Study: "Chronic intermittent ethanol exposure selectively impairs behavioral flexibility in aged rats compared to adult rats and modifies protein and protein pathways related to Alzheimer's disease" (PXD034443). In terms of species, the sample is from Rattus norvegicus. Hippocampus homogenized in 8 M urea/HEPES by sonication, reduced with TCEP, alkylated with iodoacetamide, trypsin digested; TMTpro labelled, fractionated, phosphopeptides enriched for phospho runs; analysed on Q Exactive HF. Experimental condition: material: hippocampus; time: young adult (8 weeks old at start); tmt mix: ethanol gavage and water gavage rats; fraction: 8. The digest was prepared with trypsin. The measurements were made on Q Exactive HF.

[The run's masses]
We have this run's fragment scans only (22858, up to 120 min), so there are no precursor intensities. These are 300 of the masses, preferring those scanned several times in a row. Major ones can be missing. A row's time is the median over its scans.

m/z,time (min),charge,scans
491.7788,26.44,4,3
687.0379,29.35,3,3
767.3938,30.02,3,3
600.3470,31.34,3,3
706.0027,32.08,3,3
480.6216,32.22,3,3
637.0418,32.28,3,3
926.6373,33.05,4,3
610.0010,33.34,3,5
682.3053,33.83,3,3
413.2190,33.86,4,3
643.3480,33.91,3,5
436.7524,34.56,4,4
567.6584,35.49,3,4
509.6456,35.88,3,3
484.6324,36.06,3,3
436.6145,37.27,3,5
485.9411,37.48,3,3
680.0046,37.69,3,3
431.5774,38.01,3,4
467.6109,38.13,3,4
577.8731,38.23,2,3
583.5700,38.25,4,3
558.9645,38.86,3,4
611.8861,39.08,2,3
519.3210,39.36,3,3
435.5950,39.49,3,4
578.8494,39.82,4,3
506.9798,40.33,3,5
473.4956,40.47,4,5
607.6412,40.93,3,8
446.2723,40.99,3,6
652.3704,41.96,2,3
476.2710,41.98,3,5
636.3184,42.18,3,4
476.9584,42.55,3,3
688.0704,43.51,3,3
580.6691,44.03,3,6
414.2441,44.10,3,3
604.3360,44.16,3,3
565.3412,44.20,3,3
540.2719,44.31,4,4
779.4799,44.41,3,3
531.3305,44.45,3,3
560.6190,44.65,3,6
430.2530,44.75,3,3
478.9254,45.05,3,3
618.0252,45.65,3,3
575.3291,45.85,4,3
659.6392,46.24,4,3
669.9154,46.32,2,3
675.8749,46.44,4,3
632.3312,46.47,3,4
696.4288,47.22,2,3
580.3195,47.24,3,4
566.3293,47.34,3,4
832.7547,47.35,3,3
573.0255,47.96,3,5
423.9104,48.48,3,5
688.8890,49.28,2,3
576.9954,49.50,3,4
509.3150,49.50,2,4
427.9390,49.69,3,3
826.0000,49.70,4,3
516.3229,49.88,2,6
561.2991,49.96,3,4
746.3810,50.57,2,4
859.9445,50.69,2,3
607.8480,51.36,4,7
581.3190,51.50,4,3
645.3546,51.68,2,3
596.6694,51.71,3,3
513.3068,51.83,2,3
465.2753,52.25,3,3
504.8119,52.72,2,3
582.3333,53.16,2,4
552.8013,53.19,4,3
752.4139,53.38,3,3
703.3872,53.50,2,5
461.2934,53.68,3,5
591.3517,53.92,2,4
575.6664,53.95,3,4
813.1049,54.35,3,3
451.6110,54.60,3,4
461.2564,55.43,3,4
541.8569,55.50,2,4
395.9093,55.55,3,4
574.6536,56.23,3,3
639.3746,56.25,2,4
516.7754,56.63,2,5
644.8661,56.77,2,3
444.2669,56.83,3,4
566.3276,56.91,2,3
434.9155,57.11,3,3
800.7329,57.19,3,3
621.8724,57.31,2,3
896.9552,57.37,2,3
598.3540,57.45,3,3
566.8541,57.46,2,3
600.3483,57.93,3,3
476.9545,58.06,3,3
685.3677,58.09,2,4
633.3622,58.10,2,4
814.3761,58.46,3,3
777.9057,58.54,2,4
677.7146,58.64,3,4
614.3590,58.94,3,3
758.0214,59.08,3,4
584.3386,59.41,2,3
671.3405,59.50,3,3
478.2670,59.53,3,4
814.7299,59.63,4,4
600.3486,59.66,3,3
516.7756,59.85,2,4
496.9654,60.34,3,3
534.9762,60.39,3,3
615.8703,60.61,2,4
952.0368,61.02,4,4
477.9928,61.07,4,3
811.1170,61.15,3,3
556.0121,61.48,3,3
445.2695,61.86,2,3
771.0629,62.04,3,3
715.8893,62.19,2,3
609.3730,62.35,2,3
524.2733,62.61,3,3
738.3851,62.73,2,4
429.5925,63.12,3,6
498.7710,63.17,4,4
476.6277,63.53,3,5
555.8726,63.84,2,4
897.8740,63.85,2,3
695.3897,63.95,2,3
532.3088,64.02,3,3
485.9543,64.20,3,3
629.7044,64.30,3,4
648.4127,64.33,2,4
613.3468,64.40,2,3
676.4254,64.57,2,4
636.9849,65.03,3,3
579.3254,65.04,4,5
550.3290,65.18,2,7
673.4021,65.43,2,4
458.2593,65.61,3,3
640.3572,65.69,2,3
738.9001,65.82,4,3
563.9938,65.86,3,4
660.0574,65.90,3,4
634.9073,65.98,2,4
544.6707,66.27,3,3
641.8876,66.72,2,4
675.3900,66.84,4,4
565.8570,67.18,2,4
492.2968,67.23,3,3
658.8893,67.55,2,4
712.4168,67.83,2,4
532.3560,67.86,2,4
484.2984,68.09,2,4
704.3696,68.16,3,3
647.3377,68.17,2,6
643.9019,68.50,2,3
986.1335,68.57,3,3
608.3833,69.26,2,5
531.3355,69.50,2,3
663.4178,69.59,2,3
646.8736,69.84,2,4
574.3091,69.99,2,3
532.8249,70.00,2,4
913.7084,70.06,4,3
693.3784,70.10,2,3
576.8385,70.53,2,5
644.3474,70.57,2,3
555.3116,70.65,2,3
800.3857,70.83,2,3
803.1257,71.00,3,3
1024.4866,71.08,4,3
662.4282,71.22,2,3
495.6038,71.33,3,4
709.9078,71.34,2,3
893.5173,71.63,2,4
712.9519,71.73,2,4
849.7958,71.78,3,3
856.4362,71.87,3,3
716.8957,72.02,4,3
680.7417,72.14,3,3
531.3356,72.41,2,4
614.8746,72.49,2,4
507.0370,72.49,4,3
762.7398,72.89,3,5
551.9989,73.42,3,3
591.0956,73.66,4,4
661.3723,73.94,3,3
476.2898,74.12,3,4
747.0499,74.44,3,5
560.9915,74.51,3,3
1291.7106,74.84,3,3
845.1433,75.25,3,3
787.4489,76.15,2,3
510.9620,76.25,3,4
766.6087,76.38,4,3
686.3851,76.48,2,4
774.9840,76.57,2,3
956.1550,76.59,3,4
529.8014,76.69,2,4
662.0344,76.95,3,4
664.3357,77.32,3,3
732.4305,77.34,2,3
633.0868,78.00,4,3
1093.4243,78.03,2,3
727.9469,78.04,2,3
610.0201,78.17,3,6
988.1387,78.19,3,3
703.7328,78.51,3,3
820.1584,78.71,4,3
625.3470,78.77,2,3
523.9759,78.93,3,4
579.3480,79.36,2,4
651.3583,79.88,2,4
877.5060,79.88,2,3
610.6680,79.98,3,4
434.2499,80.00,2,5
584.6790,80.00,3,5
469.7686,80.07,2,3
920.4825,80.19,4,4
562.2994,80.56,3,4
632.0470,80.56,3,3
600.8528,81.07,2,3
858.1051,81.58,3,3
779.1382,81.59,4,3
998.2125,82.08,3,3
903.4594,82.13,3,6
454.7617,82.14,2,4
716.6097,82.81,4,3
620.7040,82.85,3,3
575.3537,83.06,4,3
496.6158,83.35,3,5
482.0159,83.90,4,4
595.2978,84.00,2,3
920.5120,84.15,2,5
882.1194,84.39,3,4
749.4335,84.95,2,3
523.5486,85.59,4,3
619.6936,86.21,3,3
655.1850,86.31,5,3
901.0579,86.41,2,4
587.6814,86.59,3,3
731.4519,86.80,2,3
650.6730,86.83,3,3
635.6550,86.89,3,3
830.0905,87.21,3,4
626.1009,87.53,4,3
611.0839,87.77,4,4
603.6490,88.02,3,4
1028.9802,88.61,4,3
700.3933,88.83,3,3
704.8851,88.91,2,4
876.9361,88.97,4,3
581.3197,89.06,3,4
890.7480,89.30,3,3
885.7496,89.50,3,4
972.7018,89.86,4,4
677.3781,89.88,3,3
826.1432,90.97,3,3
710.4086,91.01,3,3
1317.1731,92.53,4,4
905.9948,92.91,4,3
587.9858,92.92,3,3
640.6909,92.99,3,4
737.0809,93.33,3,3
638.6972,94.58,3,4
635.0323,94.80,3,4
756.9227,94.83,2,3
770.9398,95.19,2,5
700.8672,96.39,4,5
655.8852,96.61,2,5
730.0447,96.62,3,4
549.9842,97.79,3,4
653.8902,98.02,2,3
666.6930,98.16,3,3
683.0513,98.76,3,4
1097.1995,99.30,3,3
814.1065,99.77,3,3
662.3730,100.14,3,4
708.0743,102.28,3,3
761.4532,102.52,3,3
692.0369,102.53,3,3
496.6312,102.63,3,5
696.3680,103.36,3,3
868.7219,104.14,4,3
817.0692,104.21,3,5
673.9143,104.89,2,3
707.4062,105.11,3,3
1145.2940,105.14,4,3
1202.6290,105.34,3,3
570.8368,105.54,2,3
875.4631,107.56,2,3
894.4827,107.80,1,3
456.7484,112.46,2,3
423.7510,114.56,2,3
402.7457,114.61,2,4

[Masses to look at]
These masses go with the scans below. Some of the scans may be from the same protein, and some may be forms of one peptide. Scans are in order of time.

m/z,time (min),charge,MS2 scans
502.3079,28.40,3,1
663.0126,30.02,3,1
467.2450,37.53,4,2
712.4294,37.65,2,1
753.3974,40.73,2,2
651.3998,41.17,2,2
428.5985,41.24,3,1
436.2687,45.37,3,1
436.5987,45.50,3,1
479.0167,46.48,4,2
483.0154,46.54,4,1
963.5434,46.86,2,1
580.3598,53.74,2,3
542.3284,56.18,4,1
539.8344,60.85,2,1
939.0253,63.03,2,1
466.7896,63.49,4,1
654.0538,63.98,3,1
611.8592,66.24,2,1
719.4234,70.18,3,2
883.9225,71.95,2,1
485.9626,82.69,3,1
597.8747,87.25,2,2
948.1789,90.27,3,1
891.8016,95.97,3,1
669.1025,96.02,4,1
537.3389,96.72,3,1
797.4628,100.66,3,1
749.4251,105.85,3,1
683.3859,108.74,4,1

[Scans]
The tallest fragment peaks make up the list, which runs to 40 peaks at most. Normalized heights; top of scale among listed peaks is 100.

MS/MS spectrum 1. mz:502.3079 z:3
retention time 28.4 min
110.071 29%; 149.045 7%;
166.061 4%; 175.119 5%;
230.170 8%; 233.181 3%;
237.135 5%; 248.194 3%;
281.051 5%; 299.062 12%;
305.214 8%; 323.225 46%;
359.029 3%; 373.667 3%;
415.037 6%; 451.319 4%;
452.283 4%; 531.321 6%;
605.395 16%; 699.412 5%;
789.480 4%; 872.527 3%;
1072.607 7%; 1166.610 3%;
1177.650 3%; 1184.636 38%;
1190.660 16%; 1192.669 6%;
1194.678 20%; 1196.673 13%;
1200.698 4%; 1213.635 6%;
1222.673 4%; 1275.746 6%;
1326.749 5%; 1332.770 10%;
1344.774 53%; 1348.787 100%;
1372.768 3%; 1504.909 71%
Marked peaks: 451.319 [y1], 605.395 [y3], 789.480 [y5], 531.321 [b2-NH3], 699.412 [b4-NH3], 1504.909 [precursor], 305.214 [intact tag]
Interpretation: [+304.2071]-SRPAPSPGK[+304.2071] [probable, 90%]
Protein: F-actin monooxygenase (Mical3, A0A8I6A4K7)

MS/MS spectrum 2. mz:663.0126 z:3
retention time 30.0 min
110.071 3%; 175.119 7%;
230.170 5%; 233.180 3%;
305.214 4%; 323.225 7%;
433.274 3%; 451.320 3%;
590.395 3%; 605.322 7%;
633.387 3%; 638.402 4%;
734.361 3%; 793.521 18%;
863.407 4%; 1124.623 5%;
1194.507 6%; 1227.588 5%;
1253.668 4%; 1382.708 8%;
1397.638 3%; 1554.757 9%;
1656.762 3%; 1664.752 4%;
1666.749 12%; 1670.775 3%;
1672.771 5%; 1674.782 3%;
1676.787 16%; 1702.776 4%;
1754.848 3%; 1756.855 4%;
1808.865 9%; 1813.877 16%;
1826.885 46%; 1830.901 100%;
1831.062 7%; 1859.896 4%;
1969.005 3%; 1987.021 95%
Marked peaks: 175.119 [y1], 793.521 [y4], 1124.623 [y7], 1253.668 [y8], 1382.708 [y9], 1554.757 [y11], 433.274 [b1], 605.322 [b3], 734.361 [b4], 863.407 [b5], 1194.507 [b8], 590.395 [y2-NH3], 1987.021 [precursor], 305.214 [intact tag]
Interpretation: [+304.2071]-QGDEESEN[+0.9840]SVK[+304.2071]R [confident, 98%]
Protein: Adenylate cyclase type 9 (Adcy9, M0R5U4)

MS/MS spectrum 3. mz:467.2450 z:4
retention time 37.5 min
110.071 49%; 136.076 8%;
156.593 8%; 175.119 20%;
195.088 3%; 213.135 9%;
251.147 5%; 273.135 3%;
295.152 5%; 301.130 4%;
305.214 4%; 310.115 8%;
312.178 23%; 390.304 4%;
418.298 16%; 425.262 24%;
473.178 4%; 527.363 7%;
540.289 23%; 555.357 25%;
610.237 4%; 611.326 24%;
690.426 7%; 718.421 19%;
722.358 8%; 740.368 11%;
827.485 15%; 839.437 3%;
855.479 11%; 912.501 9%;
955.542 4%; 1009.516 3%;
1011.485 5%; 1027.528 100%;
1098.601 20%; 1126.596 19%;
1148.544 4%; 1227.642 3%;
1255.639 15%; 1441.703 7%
Marked peaks: 175.119 [y1], 312.178 [y2], 156.593 [y2++], 425.262 [y3], 213.135 [y3++], 540.289 [y4], 611.326 [y5], 740.368 [y6], 839.437 [y7], 1011.485 [y9], 1148.544 [y10], 418.298 [b1], 555.357 [b2], 718.421 [b3], 855.479 [b4], 912.501 [b5], 1027.528 [b6], 1126.596 [b7], 1255.639 [b8], 1441.703 [b10], 295.152 [y2-NH3], 722.358 [y6-H2O], 1009.516 [b6-H2O], 390.304 [a1], 527.363 [a2], 690.426 [a3], 827.485 [a4], 1098.601 [a7], 1227.642 [a8], 195.088 [HG internal], 273.135 [HY-CO internal], 301.130 [HY internal], 310.115 [HGD internal], 473.178 [YHGD internal], 110.071 [imm(H)], 136.076 [imm(Y)], 305.214 [intact tag]
Interpretation: [+304.2071]-LHYHGDVEADLHR [confident, 99%]
Protein: Adenylate cyclase type 9 (Adcy9, M0R5U4)

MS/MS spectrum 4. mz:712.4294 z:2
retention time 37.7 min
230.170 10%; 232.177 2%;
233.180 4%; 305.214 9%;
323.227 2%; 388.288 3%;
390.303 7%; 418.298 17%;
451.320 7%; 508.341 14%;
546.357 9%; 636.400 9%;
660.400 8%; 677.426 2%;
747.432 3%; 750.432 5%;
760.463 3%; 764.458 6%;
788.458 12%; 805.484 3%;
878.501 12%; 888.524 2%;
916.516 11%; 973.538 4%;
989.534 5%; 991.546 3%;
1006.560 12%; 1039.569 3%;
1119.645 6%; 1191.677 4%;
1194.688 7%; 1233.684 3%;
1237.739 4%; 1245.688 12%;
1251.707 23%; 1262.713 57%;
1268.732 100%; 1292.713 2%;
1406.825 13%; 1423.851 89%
Marked peaks: 451.320 [y1], 508.341 [y2], 636.400 [y3], 764.458 [y4], 878.501 [y5], 1006.560 [y6], 418.298 [b1], 546.357 [b2], 660.400 [b3], 788.458 [b4], 916.516 [b5], 973.538 [b6], 747.432 [y4-NH3], 989.534 [y6-NH3], 390.303 [a1], 760.463 [a4], 888.524 [a5], 1423.851 [precursor], 305.214 [intact tag]
Interpretation: [+304.2071]-LQNQQGK[+304.2071] [confident, 99%]
Protein: Mitochondrial glutamate carrier 2 (Slc25a18, Q505J6)

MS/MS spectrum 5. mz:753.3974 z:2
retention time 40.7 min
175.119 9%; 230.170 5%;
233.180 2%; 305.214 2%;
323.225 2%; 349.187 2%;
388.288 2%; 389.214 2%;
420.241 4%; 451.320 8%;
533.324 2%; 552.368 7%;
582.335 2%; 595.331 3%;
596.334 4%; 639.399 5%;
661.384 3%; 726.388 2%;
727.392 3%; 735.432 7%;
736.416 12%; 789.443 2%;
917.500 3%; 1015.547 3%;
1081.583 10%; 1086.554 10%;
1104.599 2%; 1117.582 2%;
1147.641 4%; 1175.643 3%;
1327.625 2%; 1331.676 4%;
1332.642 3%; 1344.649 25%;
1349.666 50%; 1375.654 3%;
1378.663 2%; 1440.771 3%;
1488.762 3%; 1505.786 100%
Marked peaks: 175.119 [y1], 389.214 [y3], 1086.554 [y9], 420.241 [b1], 533.324 [b2], 661.384 [b3], 789.443 [b4], 917.500 [b5], 1117.582 [b7], 1331.676 [b9], 1505.786 [precursor], 305.214 [intact tag]
Interpretation: [+304.2071]-DLQQQAEVDR [probable, 90%]
Protein: Receptor-type tyrosine-protein phosphatase N2 (Ptprn2, Q63475)

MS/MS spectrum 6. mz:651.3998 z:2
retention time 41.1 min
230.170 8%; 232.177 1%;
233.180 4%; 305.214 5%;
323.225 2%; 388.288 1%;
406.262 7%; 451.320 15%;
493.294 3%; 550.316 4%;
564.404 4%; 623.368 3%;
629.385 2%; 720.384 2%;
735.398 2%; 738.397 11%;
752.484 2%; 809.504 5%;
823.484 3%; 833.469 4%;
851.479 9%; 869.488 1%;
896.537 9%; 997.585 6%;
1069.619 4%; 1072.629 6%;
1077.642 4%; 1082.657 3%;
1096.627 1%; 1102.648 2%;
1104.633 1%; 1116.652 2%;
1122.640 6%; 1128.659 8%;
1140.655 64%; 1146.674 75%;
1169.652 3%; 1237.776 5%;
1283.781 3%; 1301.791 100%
Marked peaks: 451.320 [y1], 564.404 [y2], 752.484 [y4], 809.504 [y5], 896.537 [y6], 406.262 [b1], 493.294 [b2], 550.316 [b3], 738.397 [b5], 851.479 [b6], 720.384 [b5-H2O], 833.469 [b6-H2O], 823.484 [a6], 1301.791 [precursor], 305.214 [intact tag]
Interpretation: [+304.2071]-TSGTSIK[+304.2071] [possible, 50%]; [+304.2071]-TSGTSLK[+304.2071] [possible, 50%]
These differ only by I and L, which have the same mass.
Protein: ATP synthase F(1) complex subunit epsilon, mitochondrial (Atp5f1e, P29418)

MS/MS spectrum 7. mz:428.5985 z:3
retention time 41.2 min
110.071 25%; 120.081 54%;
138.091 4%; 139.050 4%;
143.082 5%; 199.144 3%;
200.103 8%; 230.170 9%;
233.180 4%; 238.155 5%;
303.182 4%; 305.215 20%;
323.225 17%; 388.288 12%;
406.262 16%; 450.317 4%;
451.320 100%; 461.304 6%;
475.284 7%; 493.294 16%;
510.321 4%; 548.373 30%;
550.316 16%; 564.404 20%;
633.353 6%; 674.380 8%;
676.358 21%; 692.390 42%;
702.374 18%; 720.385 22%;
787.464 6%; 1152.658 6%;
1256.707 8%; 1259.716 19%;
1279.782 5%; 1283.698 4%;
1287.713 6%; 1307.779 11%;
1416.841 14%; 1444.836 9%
Marked peaks: none made
Interpretation: no peptide assigned

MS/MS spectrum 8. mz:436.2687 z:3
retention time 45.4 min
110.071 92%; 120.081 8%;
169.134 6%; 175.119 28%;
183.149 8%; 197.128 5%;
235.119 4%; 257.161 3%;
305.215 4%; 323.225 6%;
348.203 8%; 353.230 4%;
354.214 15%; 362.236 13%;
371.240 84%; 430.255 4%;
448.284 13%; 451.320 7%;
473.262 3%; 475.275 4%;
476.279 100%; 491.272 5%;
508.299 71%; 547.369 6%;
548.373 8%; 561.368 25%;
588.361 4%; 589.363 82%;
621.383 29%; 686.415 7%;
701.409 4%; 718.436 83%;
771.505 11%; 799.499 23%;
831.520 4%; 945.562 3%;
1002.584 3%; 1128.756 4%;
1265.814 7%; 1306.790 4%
Marked peaks: 175.119 [y1], 371.240 [y3], 508.299 [y4], 621.383 [y5], 718.436 [y6], 831.520 [y7], 945.562 [y8], 362.236 [b1], 476.279 [b2], 589.363 [b3], 686.415 [b4], 799.499 [b5], 257.161 [y2-NH3], 353.230 [y3-H2O], 354.214 [y3-NH3], 491.272 [y4-NH3], 701.409 [y6-NH3], 448.284 [a2], 561.368 [a3], 771.505 [a5], 1306.790 [precursor], 169.134 [PV-CO internal], 197.128 [PV internal], 235.119 [HP internal], 348.203 [PLH internal], 110.071 [imm(H)], 305.215 [intact tag]
Interpretation: [+304.2071]-GNLPLHPVR [confident, 99%]
Protein: Shisa family member 9 (Shisa9, A0A8I6ACW8)

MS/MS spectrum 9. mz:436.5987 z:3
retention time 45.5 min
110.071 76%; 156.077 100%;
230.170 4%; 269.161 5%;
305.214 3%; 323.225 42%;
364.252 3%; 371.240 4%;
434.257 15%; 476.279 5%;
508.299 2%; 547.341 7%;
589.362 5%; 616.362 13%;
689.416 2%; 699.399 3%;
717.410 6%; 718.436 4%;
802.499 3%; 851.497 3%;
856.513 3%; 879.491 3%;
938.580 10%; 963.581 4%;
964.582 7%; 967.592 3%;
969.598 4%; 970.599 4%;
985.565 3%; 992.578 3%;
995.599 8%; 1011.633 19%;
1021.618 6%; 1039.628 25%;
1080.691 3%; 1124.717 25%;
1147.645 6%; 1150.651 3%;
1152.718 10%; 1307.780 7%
Marked peaks: none made
Interpretation: unidentified

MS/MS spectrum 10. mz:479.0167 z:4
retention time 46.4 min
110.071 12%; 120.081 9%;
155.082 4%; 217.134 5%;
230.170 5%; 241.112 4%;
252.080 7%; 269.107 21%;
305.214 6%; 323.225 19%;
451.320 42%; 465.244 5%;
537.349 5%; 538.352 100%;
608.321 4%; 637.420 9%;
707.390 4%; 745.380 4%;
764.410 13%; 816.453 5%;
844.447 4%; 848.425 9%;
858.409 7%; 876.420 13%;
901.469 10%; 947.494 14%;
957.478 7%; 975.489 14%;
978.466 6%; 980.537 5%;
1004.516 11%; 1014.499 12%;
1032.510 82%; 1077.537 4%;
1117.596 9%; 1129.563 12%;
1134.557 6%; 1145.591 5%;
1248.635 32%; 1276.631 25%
Marked peaks: 451.320 [y1], 538.352 [y2], 637.420 [y3], 876.420 [b5], 975.489 [b6], 1032.510 [b7], 1129.563 [b8], 1276.631 [b9], 858.409 [b5-H2O], 957.478 [b6-H2O], 1014.499 [b7-H2O], 848.425 [a5], 947.494 [a6], 1004.516 [a7], 1248.635 [a9], 155.082 [GP internal], 110.071 [imm(H)], 120.081 [imm(F)], 305.214 [intact tag]
Interpretation: [+304.2071]-MHSSEVGPFVSK[+304.2071] [confident, 99%]
Protein: Methylglutaconyl-CoA hydratase, mitochondrial (Auh, F1LU71)

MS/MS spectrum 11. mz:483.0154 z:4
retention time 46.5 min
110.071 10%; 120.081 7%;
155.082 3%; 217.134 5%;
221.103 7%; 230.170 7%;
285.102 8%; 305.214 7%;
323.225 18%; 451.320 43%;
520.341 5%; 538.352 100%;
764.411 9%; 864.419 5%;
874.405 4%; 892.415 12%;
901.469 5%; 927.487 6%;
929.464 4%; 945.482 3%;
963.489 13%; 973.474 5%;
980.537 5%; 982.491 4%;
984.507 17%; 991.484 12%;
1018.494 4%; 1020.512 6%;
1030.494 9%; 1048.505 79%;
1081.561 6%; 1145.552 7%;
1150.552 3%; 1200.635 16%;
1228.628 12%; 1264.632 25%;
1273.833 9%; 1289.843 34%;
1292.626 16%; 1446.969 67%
Against scan 10, this peptide measures about 15.99 Da heavier. Shared peaks include that scan's y1 and y2. Shifted by that mass: that scan's b5 to 892.415, b6 to 991.484, b7 to 1048.505, b8 to 1145.552, b9 to 1292.626.
Marked peaks: 451.320 [y1], 538.352 [y2], 892.415 [b5], 991.484 [b6], 1048.505 [b7], 1145.552 [b8], 1292.626 [b9], 520.341 [y2-H2O], 874.405 [b5-H2O], 927.487 [b6-CH4SO], 973.474 [b6-H2O], 984.507 [b7-CH4SO], 1030.494 [b7-H2O], 1081.561 [b8-CH4SO], 1228.628 [b9-CH4SO], 864.419 [a5], 963.489 [a6], 1020.512 [a7], 1264.632 [a9], 155.082 [GP internal], 110.071 [imm(H)], 120.081 [imm(F)], 305.214 [intact tag]
Interpretation: [+304.2071]-M[+15.9949]HSSEVGPFVSK[+304.2071] [confident, 98%]
Protein: Methylglutaconyl-CoA hydratase, mitochondrial (Auh, F1LU71)

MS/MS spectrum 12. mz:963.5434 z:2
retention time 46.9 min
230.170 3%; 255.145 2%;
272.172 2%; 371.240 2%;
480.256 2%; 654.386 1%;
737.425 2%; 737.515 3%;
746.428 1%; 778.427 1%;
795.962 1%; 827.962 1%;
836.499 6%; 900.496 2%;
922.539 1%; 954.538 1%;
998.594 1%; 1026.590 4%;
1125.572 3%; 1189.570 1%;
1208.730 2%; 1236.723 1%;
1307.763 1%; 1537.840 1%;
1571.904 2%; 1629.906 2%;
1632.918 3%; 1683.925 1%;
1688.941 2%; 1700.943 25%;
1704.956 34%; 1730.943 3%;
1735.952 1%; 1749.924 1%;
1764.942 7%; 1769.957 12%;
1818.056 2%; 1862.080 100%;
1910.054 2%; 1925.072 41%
Marked peaks: 272.172 [y2], 371.240 [y3], 900.496 [y8], 1189.570 [y10], 737.515 [b1], 1026.590 [b3], 1236.723 [b5], 1307.763 [b6], 654.386 [b6++], 778.427 [b8++], 827.962 [b9++], 255.145 [y2-NH3], 836.499 [y8-CH4SO], 1125.572 [y10-CH4SO], 1537.840 [b8-H2O], 998.594 [a3], 1208.730 [a5], 954.538 [precursor-H2O++]
Interpretation: [+304.2071]-K[+304.2071]C[+57.0215]EPIAM[+15.9949]TVPR [probable, 90%]
Protein: Coronin-1A (Coro1a, Q91ZN1)

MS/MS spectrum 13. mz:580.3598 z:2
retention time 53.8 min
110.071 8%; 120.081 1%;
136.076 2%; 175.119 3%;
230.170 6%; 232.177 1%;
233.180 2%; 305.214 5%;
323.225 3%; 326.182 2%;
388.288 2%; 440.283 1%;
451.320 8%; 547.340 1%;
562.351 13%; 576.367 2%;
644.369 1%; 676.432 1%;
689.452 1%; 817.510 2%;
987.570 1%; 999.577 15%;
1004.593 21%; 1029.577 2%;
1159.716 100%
Marked peaks: 175.119 [y1], 576.367 [b3], 689.452 [b4], 817.510 [b5], 326.182 [y3-NH3], 1159.716 [precursor], 305.214 [intact tag]
Interpretation: [+304.2071]-GITLQPAR [probable, 90%]
Protein: Leucine-rich repeat-containing protein 7 (Lrrc7, P70587)

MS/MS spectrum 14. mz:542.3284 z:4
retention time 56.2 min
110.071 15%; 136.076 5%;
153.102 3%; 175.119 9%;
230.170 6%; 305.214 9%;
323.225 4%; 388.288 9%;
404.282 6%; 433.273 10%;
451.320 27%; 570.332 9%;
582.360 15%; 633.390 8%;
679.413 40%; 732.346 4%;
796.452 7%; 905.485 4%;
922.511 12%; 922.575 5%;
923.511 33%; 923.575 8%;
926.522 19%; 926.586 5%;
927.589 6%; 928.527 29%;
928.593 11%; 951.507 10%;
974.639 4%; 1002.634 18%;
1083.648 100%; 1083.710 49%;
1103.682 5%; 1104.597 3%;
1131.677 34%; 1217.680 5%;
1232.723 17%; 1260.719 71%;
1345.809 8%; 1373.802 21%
Marked peaks: 451.320 [y1], 582.360 [y2], 679.413 [y3], 433.273 [b1], 570.332 [b2], 1002.634 [b3], 1131.677 [b4], 1260.719 [b5], 1373.802 [b6], 974.639 [a3], 1103.682 [a4], 1232.723 [a5], 1345.809 [a6], 110.071 [imm(H)], 305.214 [intact tag]
Interpretation: [+304.2071]-QHK[+304.2071]EELLPMK[+304.2071] selected as M+1 [confident, 99%]
Protein: Complement C2 (Q7TP05)

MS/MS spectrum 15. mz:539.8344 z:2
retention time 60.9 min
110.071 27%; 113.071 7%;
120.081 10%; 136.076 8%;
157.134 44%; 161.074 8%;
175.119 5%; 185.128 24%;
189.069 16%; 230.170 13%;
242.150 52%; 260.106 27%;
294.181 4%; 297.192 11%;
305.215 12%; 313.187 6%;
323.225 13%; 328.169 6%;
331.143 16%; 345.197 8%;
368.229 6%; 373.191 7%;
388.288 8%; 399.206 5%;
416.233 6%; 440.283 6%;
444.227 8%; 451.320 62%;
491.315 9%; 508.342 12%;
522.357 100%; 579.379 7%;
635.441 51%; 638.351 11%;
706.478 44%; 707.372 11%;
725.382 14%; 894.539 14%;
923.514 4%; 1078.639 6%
Marked peaks: 451.320 [y1], 522.357 [y2], 635.441 [y3], 706.478 [y4], 894.539 [y6], 185.128 [b2], 242.150 [b3], 373.191 [b4], 444.227 [b5], 157.134 [a2], 345.197 [a4], 416.233 [a5], 161.074 [GM-CO internal], 189.069 [GM internal], 260.106 [GMA internal], 305.215 [intact tag]
Interpretation: AIGMALAK[+304.2071] [confident, 99%]
Protein: Methylglutaconyl-CoA hydratase, mitochondrial (Auh, F1LU71)

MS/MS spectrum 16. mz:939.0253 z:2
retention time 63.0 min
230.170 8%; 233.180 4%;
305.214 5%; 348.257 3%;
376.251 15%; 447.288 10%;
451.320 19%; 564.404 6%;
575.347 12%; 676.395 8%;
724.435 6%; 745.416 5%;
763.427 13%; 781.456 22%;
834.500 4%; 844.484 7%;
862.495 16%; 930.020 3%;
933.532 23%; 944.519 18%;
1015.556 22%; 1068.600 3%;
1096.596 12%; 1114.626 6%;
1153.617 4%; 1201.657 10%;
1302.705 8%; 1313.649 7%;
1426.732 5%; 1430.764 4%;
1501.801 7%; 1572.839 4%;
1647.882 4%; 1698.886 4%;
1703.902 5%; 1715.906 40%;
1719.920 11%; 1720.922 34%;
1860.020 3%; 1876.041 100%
Marked peaks: 451.320 [y1], 564.404 [y2], 724.435 [y3], 781.456 [y4], 944.519 [y5], 1015.556 [y6], 1114.626 [y7], 1201.657 [y8], 1302.705 [y9], 1430.764 [y10], 1501.801 [y11], 376.251 [b1], 447.288 [b2], 575.347 [b3], 676.395 [b4], 763.427 [b5], 862.495 [b6], 933.532 [b7], 1096.596 [b8], 1153.617 [b9], 1313.649 [b10], 1426.732 [b11], 745.416 [b5-H2O], 844.484 [b6-H2O], 348.257 [a1], 834.500 [a6], 1068.600 [a8], 930.020 [precursor-H2O++], 305.214 [intact tag]
Interpretation: [+304.2071]-AAQTSVAYGC[+57.0215]IK[+304.2071] [confident, 99%]
Protein: Arginine--tRNA ligase, cytoplasmic (Rars1, P40329)

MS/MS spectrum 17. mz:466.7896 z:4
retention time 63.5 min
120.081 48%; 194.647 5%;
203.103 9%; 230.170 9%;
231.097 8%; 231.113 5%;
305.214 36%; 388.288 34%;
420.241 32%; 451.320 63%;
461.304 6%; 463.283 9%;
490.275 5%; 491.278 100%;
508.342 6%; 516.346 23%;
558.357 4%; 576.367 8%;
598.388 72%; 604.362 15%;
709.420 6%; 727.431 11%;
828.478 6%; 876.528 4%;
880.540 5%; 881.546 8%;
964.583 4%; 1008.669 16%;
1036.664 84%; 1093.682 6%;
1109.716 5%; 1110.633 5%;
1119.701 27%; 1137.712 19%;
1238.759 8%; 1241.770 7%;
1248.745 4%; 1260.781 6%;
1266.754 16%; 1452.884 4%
Marked peaks: 451.320 [y1], 598.388 [y2], 727.431 [y3], 828.478 [y4], 1260.781 [y5], 420.241 [b1], 491.278 [b2], 604.362 [b3], 1036.664 [b4], 1137.712 [b5], 1266.754 [b6], 709.420 [y3-H2O], 1119.701 [b5-H2O], 1248.745 [b6-H2O], 463.283 [a2], 576.367 [a3], 1008.669 [a4], 1109.716 [a5], 1238.759 [a6], 203.103 [TE-CO internal], 231.097 [TE internal], 120.081 [imm(F)], 305.214 [intact tag]
Interpretation: [+304.2071]-DALK[+304.2071]TEFK[+304.2071] [confident, 99%]
Protein: ATP synthase F(1) complex subunit epsilon, mitochondrial (Atp5f1e, P29418)

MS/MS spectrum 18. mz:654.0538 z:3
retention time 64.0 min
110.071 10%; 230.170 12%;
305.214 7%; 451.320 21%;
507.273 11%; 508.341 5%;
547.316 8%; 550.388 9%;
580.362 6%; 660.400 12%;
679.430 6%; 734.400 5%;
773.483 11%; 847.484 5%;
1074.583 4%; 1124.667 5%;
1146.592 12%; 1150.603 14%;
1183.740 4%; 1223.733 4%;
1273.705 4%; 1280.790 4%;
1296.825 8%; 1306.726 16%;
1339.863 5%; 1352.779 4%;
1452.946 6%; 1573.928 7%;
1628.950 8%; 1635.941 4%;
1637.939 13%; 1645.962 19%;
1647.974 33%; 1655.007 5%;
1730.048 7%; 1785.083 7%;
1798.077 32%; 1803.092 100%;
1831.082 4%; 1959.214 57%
Marked peaks: 451.320 [y1], 550.388 [y2], 1074.583 [y7], 547.316 [b3], 660.400 [b4], 773.483 [b5], 1273.705 [b10], 110.071 [imm(H)], 305.214 [intact tag]
Interpretation: [+304.2071]-GANILLTDNGHVK[+304.2071] [confident, 99%]
Protein: Mitogen-activated protein kinase kinase kinase kinase 3 (Map4k3, Q924I2)

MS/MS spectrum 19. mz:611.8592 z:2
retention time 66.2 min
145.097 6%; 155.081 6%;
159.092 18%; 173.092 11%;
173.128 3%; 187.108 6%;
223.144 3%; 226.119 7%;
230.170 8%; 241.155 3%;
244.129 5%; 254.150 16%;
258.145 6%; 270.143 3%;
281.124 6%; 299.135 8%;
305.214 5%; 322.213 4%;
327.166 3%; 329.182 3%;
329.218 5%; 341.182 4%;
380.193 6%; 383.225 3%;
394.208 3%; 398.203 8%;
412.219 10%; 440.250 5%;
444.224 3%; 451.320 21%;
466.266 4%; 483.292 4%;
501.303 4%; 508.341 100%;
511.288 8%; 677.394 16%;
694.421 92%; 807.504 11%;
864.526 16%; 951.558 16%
Marked peaks: none made
Interpretation: no confident match

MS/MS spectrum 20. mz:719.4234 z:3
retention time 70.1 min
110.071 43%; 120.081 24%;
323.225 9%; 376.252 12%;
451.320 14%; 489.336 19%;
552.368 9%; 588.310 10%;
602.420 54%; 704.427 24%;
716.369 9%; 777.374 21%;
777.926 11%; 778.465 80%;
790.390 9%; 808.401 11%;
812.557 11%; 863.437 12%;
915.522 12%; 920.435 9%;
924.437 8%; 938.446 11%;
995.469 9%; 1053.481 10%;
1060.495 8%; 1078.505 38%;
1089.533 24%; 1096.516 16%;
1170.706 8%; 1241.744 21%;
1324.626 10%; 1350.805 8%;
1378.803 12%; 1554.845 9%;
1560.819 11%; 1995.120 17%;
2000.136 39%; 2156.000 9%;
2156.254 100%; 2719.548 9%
Marked peaks: 451.320 [y1], 552.368 [y2], 778.465 [y4], 915.522 [y5], 1554.845 [y11], 777.926 [y11++], 376.252 [b1], 489.336 [b2], 602.420 [b3], 812.557 [b5], 1170.706 [b8], 1241.744 [b9], 1378.803 [b10], 1350.805 [a10], 2156.254 [precursor], 110.071 [imm(H)]
Interpretation: [+304.2071]-ALIPLQTEAHPETK[+304.2071] [confident, 99%]
Protein: Leucine-rich repeat-containing protein 7 (Lrrc7, P70587)

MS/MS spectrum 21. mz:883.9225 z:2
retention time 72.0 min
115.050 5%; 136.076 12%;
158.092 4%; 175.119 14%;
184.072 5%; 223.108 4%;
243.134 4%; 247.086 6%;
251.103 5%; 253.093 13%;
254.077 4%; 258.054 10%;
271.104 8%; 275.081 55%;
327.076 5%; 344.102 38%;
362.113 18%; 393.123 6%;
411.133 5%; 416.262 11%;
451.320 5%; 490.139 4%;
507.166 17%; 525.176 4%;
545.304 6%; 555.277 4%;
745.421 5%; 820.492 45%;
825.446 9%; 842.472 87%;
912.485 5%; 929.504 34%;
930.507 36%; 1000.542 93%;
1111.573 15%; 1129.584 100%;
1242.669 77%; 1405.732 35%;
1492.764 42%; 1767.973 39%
Marked peaks: 175.119 [y1], 416.262 [y3], 545.304 [y4], 745.421 [y6], 842.472 [y7], 929.504 [y8], 1000.542 [y9], 1129.584 [y10], 1242.669 [y11], 1405.732 [y12], 1492.764 [y13], 275.081 [b2], 362.113 [b3], 525.176 [b4], 158.092 [y1-NH3], 825.446 [y7-NH3], 912.485 [y8-NH3], 1111.573 [y10-H2O], 258.054 [b2-NH3], 344.102 [b3-H2O], 507.166 [b4-H2O], 247.086 [a2], 223.108 [SY-CO internal], 243.134 [LE internal], 251.103 [SY internal], 393.123 [C[+57.0215]SY-H2O internal], 411.133 [C[+57.0215]SY internal], 555.277 [PSLEQ internal], 136.076 [imm(Y)], 930.507 [y8 isotope]
Interpretation: NC[+57.0215]SYLEASPSLEQLR [confident, 99%]
Protein: Arginine--tRNA ligase, cytoplasmic (Rars1, P40329)

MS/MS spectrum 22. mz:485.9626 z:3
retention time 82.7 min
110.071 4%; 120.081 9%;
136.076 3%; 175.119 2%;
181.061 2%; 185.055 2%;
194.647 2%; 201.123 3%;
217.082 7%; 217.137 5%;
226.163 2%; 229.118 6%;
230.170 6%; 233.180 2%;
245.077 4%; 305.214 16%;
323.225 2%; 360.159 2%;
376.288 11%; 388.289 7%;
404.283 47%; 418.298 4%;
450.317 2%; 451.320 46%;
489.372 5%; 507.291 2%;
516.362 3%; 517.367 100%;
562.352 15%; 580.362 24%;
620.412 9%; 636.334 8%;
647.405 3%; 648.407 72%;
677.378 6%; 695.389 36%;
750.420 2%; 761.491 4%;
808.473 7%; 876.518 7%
Marked peaks: 451.320 [y1], 226.163 [y1++], 580.362 [y2], 695.389 [y3], 808.473 [y4], 404.283 [b1], 517.367 [b2], 648.407 [b3], 761.491 [b4], 876.518 [b5], 562.352 [y2-H2O], 677.378 [y3-H2O], 376.288 [a1], 489.372 [a2], 620.412 [a3], 201.123 [LD-CO internal], 217.082 [DE-CO internal], 229.118 [LD internal], 245.077 [DE internal], 360.159 [MLD internal], 305.214 [intact tag]
Interpretation: [+304.2071]-VLMLDEK[+304.2071] [confident, 99%]
Protein: Glycine amidinotransferase, mitochondrial (Gatm, P50442)

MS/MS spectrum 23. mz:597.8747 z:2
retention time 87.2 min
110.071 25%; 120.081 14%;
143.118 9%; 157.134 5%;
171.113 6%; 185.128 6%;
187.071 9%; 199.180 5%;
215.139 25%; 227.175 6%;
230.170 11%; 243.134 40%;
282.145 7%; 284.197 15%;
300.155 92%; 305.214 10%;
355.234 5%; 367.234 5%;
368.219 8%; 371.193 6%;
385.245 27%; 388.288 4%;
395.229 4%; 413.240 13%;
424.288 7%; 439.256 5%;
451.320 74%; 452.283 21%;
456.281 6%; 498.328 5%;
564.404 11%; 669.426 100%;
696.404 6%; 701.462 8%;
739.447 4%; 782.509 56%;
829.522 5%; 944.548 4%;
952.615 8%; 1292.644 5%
Marked peaks: 451.320 [y1], 669.426 [y3], 782.509 [y4], 952.615 [y6], 243.134 [b2], 300.155 [b3], 413.240 [b4], 282.145 [b3-H2O], 395.229 [b4-H2O], 215.139 [a2], 385.245 [a4], 143.118 [GL-CO internal], 157.134 [LA-CO internal], 171.113 [GL internal], 185.128 [LA internal], 187.071 [EG internal], 199.180 [LL-CO internal], 227.175 [LL internal], 284.197 [GLL internal], 355.234 [GLLA internal], 120.081 [imm(F)], 305.214 [intact tag]
Interpretation: LEGLLAFK[+304.2071] [confident, 98%]
Protein: Methylglutaconyl-CoA hydratase, mitochondrial (Auh, F1LU71)

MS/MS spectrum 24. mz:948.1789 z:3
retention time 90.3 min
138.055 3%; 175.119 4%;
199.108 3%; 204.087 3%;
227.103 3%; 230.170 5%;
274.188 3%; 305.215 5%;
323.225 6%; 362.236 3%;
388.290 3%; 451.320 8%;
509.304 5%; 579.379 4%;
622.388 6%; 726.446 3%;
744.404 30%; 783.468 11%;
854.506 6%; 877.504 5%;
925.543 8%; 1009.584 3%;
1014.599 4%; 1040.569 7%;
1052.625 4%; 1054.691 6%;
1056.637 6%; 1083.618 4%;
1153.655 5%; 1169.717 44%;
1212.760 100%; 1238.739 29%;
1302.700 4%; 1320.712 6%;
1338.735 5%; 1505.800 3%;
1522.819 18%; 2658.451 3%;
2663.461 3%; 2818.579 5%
Marked peaks: 451.320 [y1], 579.379 [y2], 726.446 [y3], 783.468 [y4], 854.506 [y5], 925.543 [y6], 1040.569 [y7], 1153.655 [y8], 1338.735 [y10], 1522.819 [y12], 362.236 [b1], 509.304 [b2], 622.388 [b3], 1054.691 [b4], 1169.717 [b5], 1320.712 [b6], 1505.800 [y12-NH3], 1302.700 [b6-H2O], 305.215 [intact tag]
Interpretation: [+304.2071]-GFIK[+304.2071]DC[+47.9847]PSGQLDAAGFQK[+304.2071] [probable, 90%]
Protein: Neuronal calcium sensor 1 (Ncs1, P62168)

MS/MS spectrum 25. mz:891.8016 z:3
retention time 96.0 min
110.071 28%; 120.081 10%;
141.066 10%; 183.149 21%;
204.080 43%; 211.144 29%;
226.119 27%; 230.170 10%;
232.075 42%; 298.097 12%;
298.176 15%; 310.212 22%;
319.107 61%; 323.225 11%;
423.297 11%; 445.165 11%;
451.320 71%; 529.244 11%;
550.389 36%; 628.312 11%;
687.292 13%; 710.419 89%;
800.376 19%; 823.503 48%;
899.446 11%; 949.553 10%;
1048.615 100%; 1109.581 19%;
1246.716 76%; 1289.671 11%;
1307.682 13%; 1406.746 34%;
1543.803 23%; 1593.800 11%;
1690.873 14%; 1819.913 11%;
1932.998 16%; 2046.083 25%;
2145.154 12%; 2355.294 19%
Marked peaks: 451.320 [y1], 550.389 [y2], 710.419 [y3], 823.503 [y4], 1048.615 [y6], 1246.716 [y8], 1406.746 [y9], 1543.803 [y10], 1690.873 [y11], 1819.913 [y12], 1932.998 [y13], 2046.083 [y14], 2145.154 [y15], 2355.294 [y17], 232.075 [b2], 319.107 [b3], 529.244 [b5], 628.312 [b6], 204.080 [a2], 183.149 [PL-CO internal], 211.144 [PL internal], 226.119 [PQ internal], 298.097 [HC[+57.0215] internal], 298.176 [SPL internal], 310.212 [PLV internal], 423.297 [PLVL internal], 445.165 [FHC[+57.0215] internal], 110.071 [imm(H)], 120.081 [imm(F)]
Interpretation: C[+57.0215]ASPLVLLEFHC[+57.0215]PTPQIC[+57.0215]VK[+304.2071] [confident, 99%]
Protein: Choline transporter-like protein 2 (Slc44a2, B4F795)

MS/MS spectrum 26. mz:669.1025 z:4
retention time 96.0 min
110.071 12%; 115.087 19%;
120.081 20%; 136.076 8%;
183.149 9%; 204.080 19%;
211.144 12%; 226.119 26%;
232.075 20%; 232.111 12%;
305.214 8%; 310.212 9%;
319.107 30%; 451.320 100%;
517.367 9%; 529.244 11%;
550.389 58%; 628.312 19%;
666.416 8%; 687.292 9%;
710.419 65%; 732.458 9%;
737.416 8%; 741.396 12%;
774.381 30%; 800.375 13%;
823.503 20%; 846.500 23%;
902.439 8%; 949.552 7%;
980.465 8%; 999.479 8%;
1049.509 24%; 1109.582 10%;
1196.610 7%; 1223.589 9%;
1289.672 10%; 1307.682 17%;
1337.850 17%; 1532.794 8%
Same neutral mass as scan 25, in a different charge state and at about the same time. The peaks in common include that scan's b2, b3, b5, b6, y1, y2, y3 and y4.
Marked peaks: 451.320 [y1], 550.389 [y2], 710.419 [y3], 823.503 [y4], 232.075 [b2], 319.107 [b3], 529.244 [b5], 628.312 [b6], 741.396 [b7], 204.080 [a2], 183.149 [PL-CO internal], 211.144 [PL internal], 226.119 [PQ internal], 310.212 [PLV internal], 110.071 [imm(H)], 120.081 [imm(F)], 305.214 [intact tag]
Interpretation: C[+57.0215]ASPLVLLEFHC[+57.0215]PTPQIC[+57.0215]VK[+304.2071] [probable, 90%]
Protein: Choline transporter-like protein 2 (Slc44a2, B4F795)

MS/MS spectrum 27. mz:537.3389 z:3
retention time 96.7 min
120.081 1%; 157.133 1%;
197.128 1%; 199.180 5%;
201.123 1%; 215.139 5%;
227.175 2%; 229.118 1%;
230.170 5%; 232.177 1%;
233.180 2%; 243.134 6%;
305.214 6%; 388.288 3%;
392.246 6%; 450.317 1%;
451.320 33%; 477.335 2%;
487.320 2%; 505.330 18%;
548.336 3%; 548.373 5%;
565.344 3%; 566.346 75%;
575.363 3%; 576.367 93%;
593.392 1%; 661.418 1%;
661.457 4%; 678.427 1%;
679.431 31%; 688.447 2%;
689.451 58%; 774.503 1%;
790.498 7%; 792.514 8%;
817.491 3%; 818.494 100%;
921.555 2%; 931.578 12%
Marked peaks: 451.320 [y1], 566.346 [y2], 679.431 [y3], 792.514 [y4], 921.555 [y5], 392.246 [b1], 505.330 [b2], 576.367 [b3], 689.451 [b4], 818.494 [b5], 931.578 [b6], 548.336 [y2-H2O], 661.418 [y3-H2O], 774.503 [y4-H2O], 487.320 [b2-H2O], 477.335 [a2], 548.373 [a3], 661.457 [a4], 790.498 [a5], 199.180 [LL-CO internal], 201.123 [LD-CO internal], 215.139 [IE-CO internal], 227.175 [LL internal], 229.118 [LD internal], 243.134 [IE internal], 305.214 [intact tag]
Interpretation: [+304.2071]-SLAIELLDK[+304.2071] [confident, 99%]
Protein: Mitogen-activated protein kinase kinase kinase kinase 3 (Map4k3, Q924I2)

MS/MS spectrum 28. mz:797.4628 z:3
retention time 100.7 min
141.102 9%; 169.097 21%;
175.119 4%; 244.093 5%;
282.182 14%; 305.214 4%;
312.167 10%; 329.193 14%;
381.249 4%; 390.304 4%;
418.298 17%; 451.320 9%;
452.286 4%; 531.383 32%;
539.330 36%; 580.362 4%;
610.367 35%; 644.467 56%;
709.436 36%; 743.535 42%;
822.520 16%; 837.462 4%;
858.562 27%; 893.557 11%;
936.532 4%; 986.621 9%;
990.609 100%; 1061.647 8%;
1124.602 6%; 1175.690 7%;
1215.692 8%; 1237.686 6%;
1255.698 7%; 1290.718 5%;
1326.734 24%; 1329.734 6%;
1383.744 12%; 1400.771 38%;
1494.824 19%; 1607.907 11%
Marked peaks: 175.119 [y1], 329.193 [y3], 539.330 [y5], 610.367 [y6], 709.436 [y7], 822.520 [y8], 893.557 [y9], 990.609 [y10], 1061.647 [y11], 1175.690 [y12], 1290.718 [y13], 418.298 [b1], 531.383 [b2], 644.467 [b3], 743.535 [b4], 858.562 [b5], 986.621 [b6], 1215.692 [b8], 1329.734 [b9], 1400.771 [b10], 312.167 [y3-NH3], 1383.744 [b10-NH3], 390.304 [a1], 141.102 [AP-CO internal], 169.097 [AP internal], 244.093 [DQ internal], 282.182 [PAI internal], 381.249 [PAIV internal], 452.286 [PAIVA internal], 305.214 [intact tag]
Interpretation: [+304.2071]-ILIVDQNDNAPAIVAPLPGR [confident, 99%]
Protein: Protocadherin 10 (Pcdh10, D3ZRX7)

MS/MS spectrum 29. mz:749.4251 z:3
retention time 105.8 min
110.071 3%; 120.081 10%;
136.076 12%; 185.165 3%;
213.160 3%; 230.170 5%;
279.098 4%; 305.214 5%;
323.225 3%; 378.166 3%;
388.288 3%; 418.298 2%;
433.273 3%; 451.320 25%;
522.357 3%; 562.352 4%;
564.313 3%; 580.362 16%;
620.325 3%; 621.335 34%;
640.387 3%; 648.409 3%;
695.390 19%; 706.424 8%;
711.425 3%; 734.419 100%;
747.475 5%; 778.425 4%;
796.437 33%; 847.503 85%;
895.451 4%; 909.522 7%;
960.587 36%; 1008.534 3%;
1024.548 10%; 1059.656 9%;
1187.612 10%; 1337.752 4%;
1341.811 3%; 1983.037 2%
Marked peaks: 451.320 [y1], 580.362 [y2], 695.390 [y3], 796.437 [y4], 909.522 [y5], 1024.548 [y6], 1187.612 [y7], 433.273 [b2], 564.313 [b3], 621.335 [b4], 734.419 [b5], 847.503 [b6], 960.587 [b7], 1059.656 [b8], 1337.752 [b10], 562.352 [y2-H2O], 778.425 [y4-H2O], 706.424 [a5], 185.165 [LV-CO internal], 213.160 [LV internal], 279.098 [YD internal], 378.166 [VYD internal], 136.076 [imm(Y)], 305.214 [intact tag]
Interpretation: [+304.2071]-GAMGIILVYDITDEK[+304.2071] [confident, 99%]
Protein: Ras-related protein Rab-13 (Rab13, P35286)

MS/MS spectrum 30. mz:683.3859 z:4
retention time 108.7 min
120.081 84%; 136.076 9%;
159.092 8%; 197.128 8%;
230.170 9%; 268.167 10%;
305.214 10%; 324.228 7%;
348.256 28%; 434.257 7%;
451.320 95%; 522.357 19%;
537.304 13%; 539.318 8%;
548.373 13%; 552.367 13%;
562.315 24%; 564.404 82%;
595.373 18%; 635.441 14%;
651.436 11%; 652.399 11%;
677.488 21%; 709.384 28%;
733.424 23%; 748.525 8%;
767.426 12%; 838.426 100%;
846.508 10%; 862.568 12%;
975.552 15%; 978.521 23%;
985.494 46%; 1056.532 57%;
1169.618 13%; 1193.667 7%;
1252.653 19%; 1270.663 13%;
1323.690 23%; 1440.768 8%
Marked peaks: 451.320 [y1], 564.404 [y2], 677.488 [y3], 748.525 [y4], 862.568 [y5], 434.257 [b1], 562.315 [b2], 709.384 [b3], 838.426 [b4], 985.494 [b5], 1056.532 [b6], 1169.618 [b7], 1270.663 [b8], 1440.768 [b10], 1252.653 [b8-H2O], 1323.690 [b9-H2O], 120.081 [imm(F)], 305.214 [intact tag]
Interpretation: [+304.2071]-EQFEFALTAVAEEVNAILK[+304.2071] [confident, 99%]
Protein: Receptor-type tyrosine-protein phosphatase N2 (Ptprn2, Q63475)

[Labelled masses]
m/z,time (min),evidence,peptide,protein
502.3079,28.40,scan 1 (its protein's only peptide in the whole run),[+304.2071]-SRPAPSPGK[+304.2071],Mical3 (rests on one peptide)
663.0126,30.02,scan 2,[+304.2071]-QGDEESEN[+0.9840]SVK[+304.2071]R,Adcy9
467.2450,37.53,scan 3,[+304.2071]-LHYHGDVEADLHR,Adcy9
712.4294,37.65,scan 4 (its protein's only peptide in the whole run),[+304.2071]-LQNQQGK[+304.2071],Slc25a18 (rests on one peptide)
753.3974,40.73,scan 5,[+304.2071]-DLQQQAEVDR,Ptprn2
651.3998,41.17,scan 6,[+304.2071]-TSGTSIK[+304.2071] (I or L uncertain),Atp5f1e
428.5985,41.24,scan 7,not assigned,-
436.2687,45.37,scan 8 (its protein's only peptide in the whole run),[+304.2071]-GNLPLHPVR,Shisa9 (rests on one peptide)
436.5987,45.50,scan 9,not assigned,-
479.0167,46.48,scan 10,[+304.2071]-MHSSEVGPFVSK[+304.2071],Auh
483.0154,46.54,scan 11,[+304.2071]-M[+15.9949]HSSEVGPFVSK[+304.2071],Auh
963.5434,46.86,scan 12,[+304.2071]-K[+304.2071]C[+57.0215]EPIAM[+15.9949]TVPR,Coro1a
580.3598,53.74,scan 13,[+304.2071]-GITLQPAR,Lrrc7
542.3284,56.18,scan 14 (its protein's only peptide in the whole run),[+304.2071]-QHK[+304.2071]EELLPMK[+304.2071] selected as M+1,Complement C2 (Q7TP05) (rests on one peptide)
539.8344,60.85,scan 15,AIGMALAK[+304.2071],Auh
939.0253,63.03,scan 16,[+304.2071]-AAQTSVAYGC[+57.0215]IK[+304.2071],Rars1
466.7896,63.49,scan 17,[+304.2071]-DALK[+304.2071]TEFK[+304.2071],Atp5f1e
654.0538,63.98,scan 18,[+304.2071]-GANILLTDNGHVK[+304.2071],Map4k3
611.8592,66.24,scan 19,not assigned,-
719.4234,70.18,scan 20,[+304.2071]-ALIPLQTEAHPETK[+304.2071],Lrrc7
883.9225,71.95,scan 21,NC[+57.0215]SYLEASPSLEQLR,Rars1
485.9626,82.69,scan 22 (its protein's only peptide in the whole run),[+304.2071]-VLMLDEK[+304.2071],Gatm (rests on one peptide)
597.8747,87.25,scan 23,LEGLLAFK[+304.2071],Auh
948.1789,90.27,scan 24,[+304.2071]-GFIK[+304.2071]DC[+47.9847]PSGQLDAAGFQK[+304.2071],Ncs1
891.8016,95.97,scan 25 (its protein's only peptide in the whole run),C[+57.0215]ASPLVLLEFHC[+57.0215]PTPQIC[+57.0215]VK[+304.2071],Slc44a2 (rests on one peptide)
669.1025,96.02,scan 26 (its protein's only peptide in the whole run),C[+57.0215]ASPLVLLEFHC[+57.0215]PTPQIC[+57.0215]VK[+304.2071],Slc44a2 (rests on one peptide)
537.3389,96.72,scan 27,[+304.2071]-SLAIELLDK[+304.2071],Map4k3
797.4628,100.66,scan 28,[+304.2071]-ILIVDQNDNAPAIVAPLPGR,Pcdh10
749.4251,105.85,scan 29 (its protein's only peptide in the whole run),[+304.2071]-GAMGIILVYDITDEK[+304.2071],Rab13 (rests on one peptide)
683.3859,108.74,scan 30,[+304.2071]-EQFEFALTAVAEEVNAILK[+304.2071],Ptprn2

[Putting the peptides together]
- Scans 2 and 3: 2 peptides of Adenylate cyclase type 9 (Adcy9, M0R5U4). These scans cover residues 349-360 and 1026-1038 of its 1373 residues.
- Scans 5 and 30: 2 peptides of Receptor-type tyrosine-protein phosphatase N2 (Ptprn2, Q63475). These scans cover residues 306-315 and 982-1000 of its 1004 residues.
- Scans 6 and 17: 2 peptides of ATP synthase F(1) complex subunit epsilon, mitochondrial (Atp5f1e, P29418). These scans cover residues 25-32 and 38-44 of its 51 residues.
- Scans 10, 11, 15 and 23: 3 peptides of Methylglutaconyl-CoA hydratase, mitochondrial (Auh, F1LU71). These scans cover residues 125-136, 203-210 and 298-305 of its 315 residues.
- Scans 13 and 20: 2 peptides of Leucine-rich repeat-containing protein 7 (Lrrc7, P70587). These scans cover residues 405-418 and 491-498 of its 1490 residues.
- Scans 16 and 21: 2 peptides of Arginine--tRNA ligase, cytoplasmic (Rars1, P40329). These scans cover residues 31-45 and 493-504 of its 660 residues.
- Scans 18 and 27: 2 peptides of Mitogen-activated protein kinase kinase kinase kinase 3 (Map4k3, Q924I2). These scans cover residues 139-151 and 280-288 of its 873 residues.